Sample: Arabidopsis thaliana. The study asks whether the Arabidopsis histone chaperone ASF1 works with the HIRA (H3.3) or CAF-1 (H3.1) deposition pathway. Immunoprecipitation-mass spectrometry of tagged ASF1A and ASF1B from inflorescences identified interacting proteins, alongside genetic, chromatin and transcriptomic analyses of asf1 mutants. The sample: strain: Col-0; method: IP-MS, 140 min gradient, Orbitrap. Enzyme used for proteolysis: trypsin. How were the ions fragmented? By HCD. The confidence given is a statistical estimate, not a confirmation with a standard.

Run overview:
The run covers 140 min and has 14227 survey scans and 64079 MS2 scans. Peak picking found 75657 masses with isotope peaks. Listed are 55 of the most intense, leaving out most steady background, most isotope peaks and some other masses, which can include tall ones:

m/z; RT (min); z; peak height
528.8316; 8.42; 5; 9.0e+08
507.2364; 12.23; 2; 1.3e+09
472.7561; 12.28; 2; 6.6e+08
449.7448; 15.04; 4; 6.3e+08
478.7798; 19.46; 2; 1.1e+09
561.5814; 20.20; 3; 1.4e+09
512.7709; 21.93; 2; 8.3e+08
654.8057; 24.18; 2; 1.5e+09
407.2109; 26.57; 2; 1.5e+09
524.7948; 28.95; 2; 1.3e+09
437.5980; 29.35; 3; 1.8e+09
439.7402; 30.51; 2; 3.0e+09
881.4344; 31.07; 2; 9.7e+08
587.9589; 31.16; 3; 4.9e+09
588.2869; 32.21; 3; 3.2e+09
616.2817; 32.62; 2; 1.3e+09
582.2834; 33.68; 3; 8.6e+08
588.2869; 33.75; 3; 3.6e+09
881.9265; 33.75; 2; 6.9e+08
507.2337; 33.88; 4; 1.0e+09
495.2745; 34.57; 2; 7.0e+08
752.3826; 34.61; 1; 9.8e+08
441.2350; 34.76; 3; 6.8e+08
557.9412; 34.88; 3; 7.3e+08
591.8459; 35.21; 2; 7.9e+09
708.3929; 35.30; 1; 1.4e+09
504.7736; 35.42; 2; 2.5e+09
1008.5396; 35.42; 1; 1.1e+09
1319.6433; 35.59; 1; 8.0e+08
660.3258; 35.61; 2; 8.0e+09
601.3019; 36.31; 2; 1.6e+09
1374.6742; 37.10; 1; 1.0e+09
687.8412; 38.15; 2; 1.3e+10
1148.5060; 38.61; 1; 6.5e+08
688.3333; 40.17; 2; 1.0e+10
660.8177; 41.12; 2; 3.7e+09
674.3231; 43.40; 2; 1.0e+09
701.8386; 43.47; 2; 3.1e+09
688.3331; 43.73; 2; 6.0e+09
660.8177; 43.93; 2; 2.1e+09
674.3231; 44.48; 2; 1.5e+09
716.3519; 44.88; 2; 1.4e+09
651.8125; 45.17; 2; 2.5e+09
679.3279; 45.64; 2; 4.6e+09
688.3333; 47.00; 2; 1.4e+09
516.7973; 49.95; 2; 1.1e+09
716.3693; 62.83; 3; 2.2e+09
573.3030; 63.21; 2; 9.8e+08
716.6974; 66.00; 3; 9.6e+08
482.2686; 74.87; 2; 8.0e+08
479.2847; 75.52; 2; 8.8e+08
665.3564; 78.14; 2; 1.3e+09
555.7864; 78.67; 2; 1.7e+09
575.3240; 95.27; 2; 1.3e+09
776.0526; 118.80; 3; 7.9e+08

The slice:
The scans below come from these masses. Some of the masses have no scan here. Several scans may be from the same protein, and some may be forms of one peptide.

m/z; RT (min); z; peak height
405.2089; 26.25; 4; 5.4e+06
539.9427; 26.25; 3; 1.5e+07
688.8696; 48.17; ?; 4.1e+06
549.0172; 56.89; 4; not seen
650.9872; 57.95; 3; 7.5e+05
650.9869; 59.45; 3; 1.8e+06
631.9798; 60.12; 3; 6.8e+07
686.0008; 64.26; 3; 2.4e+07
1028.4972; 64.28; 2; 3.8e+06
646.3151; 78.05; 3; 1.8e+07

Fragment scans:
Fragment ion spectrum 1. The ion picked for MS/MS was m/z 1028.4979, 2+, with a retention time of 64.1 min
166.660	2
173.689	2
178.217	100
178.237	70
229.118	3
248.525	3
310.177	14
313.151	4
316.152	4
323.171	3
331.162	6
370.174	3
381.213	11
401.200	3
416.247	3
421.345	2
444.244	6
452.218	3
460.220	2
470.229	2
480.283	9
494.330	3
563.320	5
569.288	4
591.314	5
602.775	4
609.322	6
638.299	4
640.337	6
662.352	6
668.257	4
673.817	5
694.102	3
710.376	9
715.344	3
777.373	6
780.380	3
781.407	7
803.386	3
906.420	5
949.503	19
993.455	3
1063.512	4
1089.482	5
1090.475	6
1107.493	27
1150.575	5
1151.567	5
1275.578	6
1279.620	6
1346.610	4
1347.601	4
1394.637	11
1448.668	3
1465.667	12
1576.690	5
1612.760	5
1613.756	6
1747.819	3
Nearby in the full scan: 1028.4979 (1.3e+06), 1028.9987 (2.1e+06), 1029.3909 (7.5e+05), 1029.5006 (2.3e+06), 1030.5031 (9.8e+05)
Assignment: KSDLFADESNPAATEVAYK
Conf.: 99%
Source protein: Methylcrotonoyl-CoA carboxylase subunit alpha, mitochondrial (MCCA, Q42523)
Annotation:
- 1107.493: b10
- 949.503: y9
- 310.177: y2
- 1465.667: y14
- 1394.637: y13
- 381.213: y3
- 480.283: y4
- 710.376: y6
- 781.407: y7
- 331.162: b3
- 777.373: b7
- 1613.756: y15 13C
- 444.244: b4
- 609.322: y5
- 1275.578: b12
- 1090.475: b10-NH3
- 1279.620: y12
- 662.352: b6
- 1612.760: y15
- 563.320: a5
- 1150.575: y11
- 906.420: b8
- 591.314: b5
- 1089.482: b10-H2O
- 1576.690: b15
- 673.817: b13^2
- 313.151: b3-H2O
- 316.152: SDL internal
- 602.775: b11^2
- 638.299: b12^2
- 1346.610: b13
- 993.455: b9
- 1448.668: y14-NH3
- 715.344: b14-H2O^2
- 370.174: SNPA internal
- 229.118: DL internal

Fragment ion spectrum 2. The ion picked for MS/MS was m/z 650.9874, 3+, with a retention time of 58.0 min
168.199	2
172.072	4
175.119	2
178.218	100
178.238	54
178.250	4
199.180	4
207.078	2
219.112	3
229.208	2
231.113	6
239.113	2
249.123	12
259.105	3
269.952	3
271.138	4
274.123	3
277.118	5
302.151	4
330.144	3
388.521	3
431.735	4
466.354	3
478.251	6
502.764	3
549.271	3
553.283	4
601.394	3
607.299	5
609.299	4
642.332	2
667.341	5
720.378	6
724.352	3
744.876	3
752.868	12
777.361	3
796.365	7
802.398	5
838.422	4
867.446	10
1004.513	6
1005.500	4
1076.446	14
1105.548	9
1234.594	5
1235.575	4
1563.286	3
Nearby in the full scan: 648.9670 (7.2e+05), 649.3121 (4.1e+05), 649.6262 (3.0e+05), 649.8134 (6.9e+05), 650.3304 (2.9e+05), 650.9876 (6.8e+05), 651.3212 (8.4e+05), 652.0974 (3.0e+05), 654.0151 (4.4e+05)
Assignment: EFAVGNVETHFIEHH[+57.0215]K
Conf.: 40%
Alternatives: EFAVGNVETHFIEH[+57.0215]HK - 35%; other - 25%
Source protein: Methylcrotonoyl-CoA carboxylase subunit alpha, mitochondrial (MCCA, Q42523), if the peptide is right
Annotation (top candidate):
- 249.123: a2
- 752.868: y12^2
- 867.446: y6
- 1105.548: y8
- 478.251: y3
- 231.113: y3-NH3^2
- 720.378: y5
- 1004.513: y7
- 667.341: y10^2
- 277.118: b2
- 802.398: y13^2
- 1234.594: y9
- 607.299: y4
- 271.138: VGN internal
- 553.283: y8^2
- 609.299: y9-NH3^2
- 330.144: b3-H2O
- 502.764: y7^2
- 259.105: b2-H2O
- 724.352: y11^2

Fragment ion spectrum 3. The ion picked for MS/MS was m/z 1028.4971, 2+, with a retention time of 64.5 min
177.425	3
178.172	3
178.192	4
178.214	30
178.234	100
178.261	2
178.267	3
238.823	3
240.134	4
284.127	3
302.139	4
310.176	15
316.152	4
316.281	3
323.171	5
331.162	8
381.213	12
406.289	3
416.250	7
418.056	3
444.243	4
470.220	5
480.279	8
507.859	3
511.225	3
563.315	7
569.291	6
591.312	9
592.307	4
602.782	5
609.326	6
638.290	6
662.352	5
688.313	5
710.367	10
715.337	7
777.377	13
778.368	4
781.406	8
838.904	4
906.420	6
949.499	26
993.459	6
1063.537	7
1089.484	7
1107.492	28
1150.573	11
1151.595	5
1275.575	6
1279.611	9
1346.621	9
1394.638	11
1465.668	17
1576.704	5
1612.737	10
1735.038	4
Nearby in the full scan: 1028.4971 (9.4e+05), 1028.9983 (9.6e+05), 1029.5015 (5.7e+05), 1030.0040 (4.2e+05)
The same precursor as scan 1 and at about the same time. Recurring here: that scan's y6, y7, y9, y11, y12, y13, y14 and y15.
Assignment: KSDLFADESNPAATEVAYK
Conf.: 99%
Source protein: Methylcrotonoyl-CoA carboxylase subunit alpha, mitochondrial (MCCA, Q42523)
Annotation:
- 1107.492: b10
- 949.499: y9
- 1465.668: y14
- 310.176: y2
- 777.377: b7
- 381.213: y3
- 1394.638: y13
- 1150.573: y11
- 1612.737: y15
- 710.367: y6
- 1279.611: y12
- 1346.621: b13
- 591.312: b5
- 480.279: y4
- 331.162: b3
- 781.406: y7
- 1063.537: y10
- 1089.484: b10-H2O
- 416.250: a4
- 715.337: b14-H2O^2
- 563.315: a5
- 1275.575: b12
- 638.290: b12^2
- 609.326: y5
- 906.420: b8
- 993.459: b9
- 569.291: PAATEV internal
- 602.782: b11^2
- 1576.704: b15
- 662.352: b6
- 470.220: PAATE internal
- 240.134: PAA internal
- 444.243: b4
- 316.152: SDL internal

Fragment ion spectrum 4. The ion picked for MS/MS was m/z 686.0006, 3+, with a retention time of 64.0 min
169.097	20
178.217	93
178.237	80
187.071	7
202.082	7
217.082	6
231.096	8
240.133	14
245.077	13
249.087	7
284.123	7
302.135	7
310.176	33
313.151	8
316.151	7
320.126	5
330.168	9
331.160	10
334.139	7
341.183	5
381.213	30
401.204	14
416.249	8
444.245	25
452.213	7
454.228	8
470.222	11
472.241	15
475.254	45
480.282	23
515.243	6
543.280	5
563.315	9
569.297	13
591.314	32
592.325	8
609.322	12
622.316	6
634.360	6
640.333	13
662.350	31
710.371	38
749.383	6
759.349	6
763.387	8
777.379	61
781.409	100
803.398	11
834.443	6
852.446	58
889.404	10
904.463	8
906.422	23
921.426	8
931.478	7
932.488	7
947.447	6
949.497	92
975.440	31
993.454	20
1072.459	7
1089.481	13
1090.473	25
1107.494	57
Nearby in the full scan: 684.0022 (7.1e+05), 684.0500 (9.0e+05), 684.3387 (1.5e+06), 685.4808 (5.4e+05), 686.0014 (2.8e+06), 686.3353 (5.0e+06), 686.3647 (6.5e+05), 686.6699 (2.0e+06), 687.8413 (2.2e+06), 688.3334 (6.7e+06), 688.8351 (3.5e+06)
Same neutral mass as scan 3, at another charge and at about the same time. Shared peaks include scan 3's b10, y2, y3, y4, y5, y6, y7 and y9.
Assignment: KSDLFADESNPAATEVAYK
Conf.: 99%
Source protein: Methylcrotonoyl-CoA carboxylase subunit alpha, mitochondrial (MCCA, Q42523)
Annotation:
- 781.409: y7
- 949.497: y9
- 777.379: b7
- 852.446: y8
- 1107.494: b10
- 475.254: y9^2
- 710.371: y6
- 310.176: y2
- 591.314: b5
- 975.440: b9-H2O
- 662.350: b6
- 381.213: y3
- 1090.473: b10-NH3
- 444.245: b4
- 906.422: b8
- 480.282: y4
- 993.454: b9
- 169.097: PA internal
- 240.133: PAA internal
- 401.204: ATEV internal
- 245.077: DE internal
- 1089.481: b10-H2O
- 609.322: y5
- 470.222: PAATE internal
- 331.160: b3
- 563.315: a5
- 330.168: TEV internal
- 231.096: TE internal
- 313.151: b3-H2O
- 416.249: a4
- 316.151: SDL internal
- 187.071: AD internal
- 334.139: FAD internal
- 202.082: SN internal
- 302.135: ATE internal
- 284.123: ATE-H2O internal
- 834.443: y8-H2O
- 749.383: a7
- 217.082: ES internal
- 634.360: a6
- 341.183: PAAT internal

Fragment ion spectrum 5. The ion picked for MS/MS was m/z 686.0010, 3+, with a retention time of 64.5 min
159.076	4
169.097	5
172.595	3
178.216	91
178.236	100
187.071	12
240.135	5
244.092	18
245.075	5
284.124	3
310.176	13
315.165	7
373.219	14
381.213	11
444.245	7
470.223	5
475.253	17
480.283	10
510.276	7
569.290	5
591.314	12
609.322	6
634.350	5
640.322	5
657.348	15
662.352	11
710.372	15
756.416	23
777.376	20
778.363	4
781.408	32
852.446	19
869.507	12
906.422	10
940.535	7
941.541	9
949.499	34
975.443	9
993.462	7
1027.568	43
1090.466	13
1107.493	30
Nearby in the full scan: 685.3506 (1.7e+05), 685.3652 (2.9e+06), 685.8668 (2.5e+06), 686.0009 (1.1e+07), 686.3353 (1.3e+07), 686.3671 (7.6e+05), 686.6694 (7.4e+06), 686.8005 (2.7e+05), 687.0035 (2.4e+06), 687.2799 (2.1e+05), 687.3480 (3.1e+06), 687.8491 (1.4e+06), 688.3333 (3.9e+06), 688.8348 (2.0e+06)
Same neutral mass as scan 1, at another charge and at about the same time. Shared peaks include scan 1's b10, y2, y3, y4, y5, y6, y7 and y9.
Assignment: KSDLFADESNPAATEVAYK
Conf.: 99%
Source protein: Methylcrotonoyl-CoA carboxylase subunit alpha, mitochondrial (MCCA, Q42523)
Annotation:
- 949.499: y9
- 781.408: y7
- 1107.493: b10
- 777.376: b7
- 852.446: y8
- 475.253: y9^2
- 710.372: y6
- 310.176: y2
- 1090.466: b10-NH3
- 591.314: b5
- 187.071: AD internal
- 381.213: y3
- 662.352: b6
- 480.283: y4
- 906.422: b8
- 975.443: b9-H2O
- 993.462: b9
- 444.245: b4
- 609.322: y5
- 169.097: PA internal
- 245.075: DE internal
- 470.223: PAATE internal
- 569.290: PAATEV internal
- 240.135: PAA internal
- 159.076: AD-CO internal

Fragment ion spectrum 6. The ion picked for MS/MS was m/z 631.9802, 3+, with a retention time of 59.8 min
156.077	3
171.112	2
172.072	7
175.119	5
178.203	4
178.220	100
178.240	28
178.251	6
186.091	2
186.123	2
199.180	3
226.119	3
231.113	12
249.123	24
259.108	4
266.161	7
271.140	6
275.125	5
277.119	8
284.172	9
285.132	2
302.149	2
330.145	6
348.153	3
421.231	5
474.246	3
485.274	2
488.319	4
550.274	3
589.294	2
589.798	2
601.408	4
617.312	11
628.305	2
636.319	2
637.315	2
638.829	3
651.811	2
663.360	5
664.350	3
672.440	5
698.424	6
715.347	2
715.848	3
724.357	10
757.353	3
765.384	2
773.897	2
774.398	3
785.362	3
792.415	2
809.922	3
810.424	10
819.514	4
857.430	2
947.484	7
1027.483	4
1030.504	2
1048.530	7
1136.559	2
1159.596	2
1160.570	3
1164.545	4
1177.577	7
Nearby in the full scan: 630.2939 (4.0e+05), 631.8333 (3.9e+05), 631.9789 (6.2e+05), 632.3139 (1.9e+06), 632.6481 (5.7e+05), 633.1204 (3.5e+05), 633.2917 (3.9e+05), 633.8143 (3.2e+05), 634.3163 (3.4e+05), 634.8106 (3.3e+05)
Assignment: EFAVGNVETHFIEHHK
Conf.: 99%
Source protein: Methylcrotonoyl-CoA carboxylase subunit alpha, mitochondrial (MCCA, Q42523)
Annotation:
- 249.123: a2
- 724.357: y12^2
- 810.424: y6
- 284.172: y2
- 277.119: b2
- 1177.577: y9
- 947.484: y7
- 1048.530: y8
- 266.161: y2-H2O
- 271.140: VGN internal
- 330.145: b3-H2O
- 421.231: y3
- 663.360: y5
- 259.108: b2-H2O
- 550.274: y4
- 715.848: y12-NH3^2
- 348.153: b3
- 474.246: y7^2
- 638.829: y10^2
- 774.398: y13^2 13C
- 765.384: y13-NH3^2
- 715.347: y12-H2O^2
- 773.897: y13^2
- 589.798: y9^2 13C
- 589.294: y9^2
- 792.415: y6-H2O

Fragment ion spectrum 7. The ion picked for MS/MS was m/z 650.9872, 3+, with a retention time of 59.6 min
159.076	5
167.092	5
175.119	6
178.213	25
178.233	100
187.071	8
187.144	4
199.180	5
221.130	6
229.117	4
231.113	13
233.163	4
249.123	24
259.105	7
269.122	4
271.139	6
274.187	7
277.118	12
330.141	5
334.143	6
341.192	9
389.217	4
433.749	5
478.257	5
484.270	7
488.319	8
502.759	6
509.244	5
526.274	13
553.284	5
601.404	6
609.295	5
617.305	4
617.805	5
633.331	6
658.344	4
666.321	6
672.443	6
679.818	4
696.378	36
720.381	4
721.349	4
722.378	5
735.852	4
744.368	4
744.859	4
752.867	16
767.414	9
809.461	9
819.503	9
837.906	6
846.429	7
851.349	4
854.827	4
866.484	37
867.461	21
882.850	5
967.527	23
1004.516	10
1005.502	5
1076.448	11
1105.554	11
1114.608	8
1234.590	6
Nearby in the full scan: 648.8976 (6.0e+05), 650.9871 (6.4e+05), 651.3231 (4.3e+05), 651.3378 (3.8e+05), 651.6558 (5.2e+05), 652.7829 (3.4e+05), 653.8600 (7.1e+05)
Relative to scan 6, the neutral mass is about 57.02 Da heavier. The peaks in common include that scan's b2. Shifted by that mass: scan 6's y2 to 341.192, y3 to 478.257, y5 to 720.381, y6 to 867.461, y7 to 1004.516.
Assignment: EFAVGNVETHFIEHH[+57.0215]K
Conf.: 65%
Alternatives: other - 35%
Source protein: Methylcrotonoyl-CoA carboxylase subunit alpha, mitochondrial (MCCA, Q42523), if the peptide is right
Annotation:
- 249.123: a2
- 867.461: y6
- 752.867: y12^2
- 231.113: y3-NH3^2
- 277.118: b2
- 1105.554: y8
- 1004.516: y7
- 341.192: y2
- 259.105: b2-H2O
- 837.906: y14^2
- 502.759: y7^2
- 1234.590: y9
- 271.139: VGN internal
- 617.805: y9^2
- 553.284: y8^2
- 609.295: y9-NH3^2
- 330.141: b3-H2O
- 478.257: y3
- 744.368: y12-NH3^2
- 720.381: y5

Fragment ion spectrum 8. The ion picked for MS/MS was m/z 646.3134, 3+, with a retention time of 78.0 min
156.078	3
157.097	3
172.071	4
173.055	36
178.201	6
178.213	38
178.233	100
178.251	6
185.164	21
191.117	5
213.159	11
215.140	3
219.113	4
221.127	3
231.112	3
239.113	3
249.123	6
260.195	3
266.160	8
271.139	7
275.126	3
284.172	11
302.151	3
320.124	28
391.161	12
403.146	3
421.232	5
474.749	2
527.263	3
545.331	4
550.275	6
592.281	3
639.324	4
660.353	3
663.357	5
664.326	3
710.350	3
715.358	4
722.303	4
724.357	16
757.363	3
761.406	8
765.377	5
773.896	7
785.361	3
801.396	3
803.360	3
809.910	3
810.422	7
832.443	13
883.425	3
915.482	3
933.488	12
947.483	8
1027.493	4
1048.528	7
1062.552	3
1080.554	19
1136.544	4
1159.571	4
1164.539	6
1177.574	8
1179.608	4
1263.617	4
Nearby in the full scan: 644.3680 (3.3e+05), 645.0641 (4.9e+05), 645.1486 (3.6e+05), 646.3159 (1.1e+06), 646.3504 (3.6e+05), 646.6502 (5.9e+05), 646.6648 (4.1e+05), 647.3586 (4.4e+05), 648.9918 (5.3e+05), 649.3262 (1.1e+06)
Against scan 6, this peptide measures about 43.00 Da heavier. The peaks in common include that scan's y4, y5, y6, y7, y8, y9, y12^2 and y13^2. Moved by the same mass: scan 6's b2 to 320.124, b3 to 391.161.
Assignment: [+43.0058]-EFAVGNVETHFIEHHK
Conf.: 90%
Source protein: Methylcrotonoyl-CoA carboxylase subunit alpha, mitochondrial (MCCA, Q42523)
Annotation:
- 173.055: b1
- 320.124: b2
- 724.357: y12^2
- 391.161: b3
- 284.172: y2
- 1177.574: y9
- 947.483: y7
- 266.160: y2-H2O
- 773.896: y13^2
- 810.422: y6
- 1048.528: y8
- 271.139: VGN internal
- 550.275: y4
- 765.377: y13-NH3^2
- 663.357: y5
- 421.232: y3
- 715.358: y12-H2O^2
- 1159.571: y9-H2O
- 527.263: HFIE internal

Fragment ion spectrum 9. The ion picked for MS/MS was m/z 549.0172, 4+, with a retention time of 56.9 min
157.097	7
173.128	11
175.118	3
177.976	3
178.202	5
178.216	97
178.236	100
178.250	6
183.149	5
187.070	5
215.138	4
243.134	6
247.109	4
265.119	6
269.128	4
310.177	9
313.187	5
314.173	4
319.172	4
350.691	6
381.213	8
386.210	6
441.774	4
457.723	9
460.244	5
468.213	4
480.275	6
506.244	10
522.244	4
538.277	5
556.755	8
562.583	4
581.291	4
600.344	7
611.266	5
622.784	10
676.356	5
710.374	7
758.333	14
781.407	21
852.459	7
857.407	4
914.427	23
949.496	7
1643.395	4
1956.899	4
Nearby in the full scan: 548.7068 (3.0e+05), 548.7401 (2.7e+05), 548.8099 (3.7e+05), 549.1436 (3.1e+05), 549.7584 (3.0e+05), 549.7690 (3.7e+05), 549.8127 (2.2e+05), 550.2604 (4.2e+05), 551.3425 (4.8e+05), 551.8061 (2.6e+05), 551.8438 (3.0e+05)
Against scan 1, this peptide measures about 137.06 Da heavier. The peaks in common include scan 1's y2, y3, y4, y6, y7 and y9. Shifted by that mass: scan 1's b3 to 468.213 (b4 here), b7 to 914.427 (b8 here).
Assignment: HKSDLFADESNPAATEVAYK
Conf.: 99%
Source protein: Methylcrotonoyl-CoA carboxylase subunit alpha, mitochondrial (MCCA, Q42523)
Annotation:
- 914.427: b8
- 781.407: y7
- 622.784: b11^2
- 310.177: y2
- 457.723: b8^2
- 381.213: y3
- 556.755: b10-H2O^2
- 710.374: y6
- 852.459: y8
- 949.496: y9
- 480.275: y4
- 522.244: b9^2
- 468.213: b4

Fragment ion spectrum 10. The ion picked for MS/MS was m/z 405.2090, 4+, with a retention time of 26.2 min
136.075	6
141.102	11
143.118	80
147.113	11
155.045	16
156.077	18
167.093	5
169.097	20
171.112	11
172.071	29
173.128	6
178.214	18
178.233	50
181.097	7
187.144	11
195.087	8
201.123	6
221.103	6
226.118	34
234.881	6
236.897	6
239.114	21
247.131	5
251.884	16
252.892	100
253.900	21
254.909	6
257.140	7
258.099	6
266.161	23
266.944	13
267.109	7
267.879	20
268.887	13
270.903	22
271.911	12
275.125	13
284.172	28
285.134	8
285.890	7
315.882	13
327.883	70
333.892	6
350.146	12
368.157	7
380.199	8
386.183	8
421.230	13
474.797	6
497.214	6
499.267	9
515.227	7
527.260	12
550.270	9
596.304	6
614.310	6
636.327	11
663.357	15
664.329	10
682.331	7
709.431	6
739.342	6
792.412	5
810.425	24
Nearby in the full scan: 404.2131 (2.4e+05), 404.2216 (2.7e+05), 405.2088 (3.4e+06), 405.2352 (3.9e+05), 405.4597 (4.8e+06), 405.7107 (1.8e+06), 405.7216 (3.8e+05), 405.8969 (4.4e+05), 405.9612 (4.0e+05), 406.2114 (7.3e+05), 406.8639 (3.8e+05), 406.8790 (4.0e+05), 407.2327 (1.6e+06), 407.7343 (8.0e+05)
Relative to scan 6, the neutral mass is about 276.11 Da lighter. The peaks in common include scan 6's y2, y3, y4, y5 and y6.
Assignment: AVGNVETHFIEHHK
Conf.: 98%
Source protein: Methylcrotonoyl-CoA carboxylase subunit alpha, mitochondrial (MCCA, Q42523)
Annotation:
- 143.118: a2
- 284.172: y2
- 810.425: y6
- 266.161: y2-H2O
- 663.357: y5
- 421.230: y3
- 171.112: b2
- 147.113: y1
- 550.270: y4
- 792.412: y6-H2O

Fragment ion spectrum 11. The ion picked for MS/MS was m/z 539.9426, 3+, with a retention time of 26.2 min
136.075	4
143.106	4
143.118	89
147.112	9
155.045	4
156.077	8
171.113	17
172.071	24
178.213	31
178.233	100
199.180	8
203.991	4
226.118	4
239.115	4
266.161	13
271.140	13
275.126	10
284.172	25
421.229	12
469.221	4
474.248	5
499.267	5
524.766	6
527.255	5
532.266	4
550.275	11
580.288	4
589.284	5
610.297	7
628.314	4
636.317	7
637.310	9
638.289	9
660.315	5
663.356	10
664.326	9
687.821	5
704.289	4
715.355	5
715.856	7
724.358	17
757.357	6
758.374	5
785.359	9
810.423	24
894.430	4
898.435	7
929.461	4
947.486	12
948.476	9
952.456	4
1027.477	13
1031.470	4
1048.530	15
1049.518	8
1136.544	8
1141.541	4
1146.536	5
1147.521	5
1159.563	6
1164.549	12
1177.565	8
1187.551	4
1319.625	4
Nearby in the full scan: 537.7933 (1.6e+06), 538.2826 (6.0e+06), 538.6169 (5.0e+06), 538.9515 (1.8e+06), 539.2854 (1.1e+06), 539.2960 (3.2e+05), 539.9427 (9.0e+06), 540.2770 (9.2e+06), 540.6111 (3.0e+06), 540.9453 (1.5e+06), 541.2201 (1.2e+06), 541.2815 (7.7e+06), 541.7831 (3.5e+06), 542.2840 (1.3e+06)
The same neutral mass as scan 10, in a different charge state and at about the same time. The peaks in common include scan 10's b2, y1, y2, y3, y4, y5 and y6.
Assignment: AVGNVETHFIEHHK
Conf.: 99%
Source protein: Methylcrotonoyl-CoA carboxylase subunit alpha, mitochondrial (MCCA, Q42523)
Annotation:
- 143.118: a2
- 284.172: y2
- 172.071: GN internal
- 810.423: y6
- 171.113: b2
- 724.358: y12^2
- 1048.530: y8
- 271.140: VGN internal
- 266.161: y2-H2O
- 947.486: y7
- 421.229: y3
- 550.275: y4
- 663.356: y5
- 275.126: HH internal
- 147.112: y1
- 1177.565: y9
- 715.856: y12-NH3^2
- 1159.563: y9-H2O
- 524.766: y8^2
- 589.284: y9^2
- 474.248: y7^2
- 715.355: y12-H2O^2
- 499.267: THFI internal
- 580.288: y9-H2O^2
- 532.266: y4-H2O
- 239.115: TH internal
- 929.461: y7-H2O
- 469.221: b9-H2O^2

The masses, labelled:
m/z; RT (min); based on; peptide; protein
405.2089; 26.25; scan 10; AVGNVETHFIEHHK; MCCA
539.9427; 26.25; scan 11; AVGNVETHFIEHHK; MCCA
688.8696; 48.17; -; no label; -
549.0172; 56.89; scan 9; HKSDLFADESNPAATEVAYK; MCCA
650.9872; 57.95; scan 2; EFAVGNVETHFIEHH[+57.0215]K (only a guess); MCCA, if the peptide is right
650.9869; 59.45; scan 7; EFAVGNVETHFIEHH[+57.0215]K (uncertain); MCCA, if the peptide is right
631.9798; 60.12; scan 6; EFAVGNVETHFIEHHK; MCCA
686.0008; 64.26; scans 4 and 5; KSDLFADESNPAATEVAYK; MCCA
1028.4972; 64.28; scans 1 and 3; KSDLFADESNPAATEVAYK; MCCA
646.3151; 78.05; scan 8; [+43.0058]-EFAVGNVETHFIEHHK; MCCA

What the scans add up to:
- Scans 1, 3, 4, 5, 6, 8, 9, 10 and 11: 4 peptides of Methylcrotonoyl-CoA carboxylase subunit alpha, mitochondrial (MCCA, Q42523). These scans cover residues 468-501 of its 734 residues. Scans 2 and 7 may belong here too.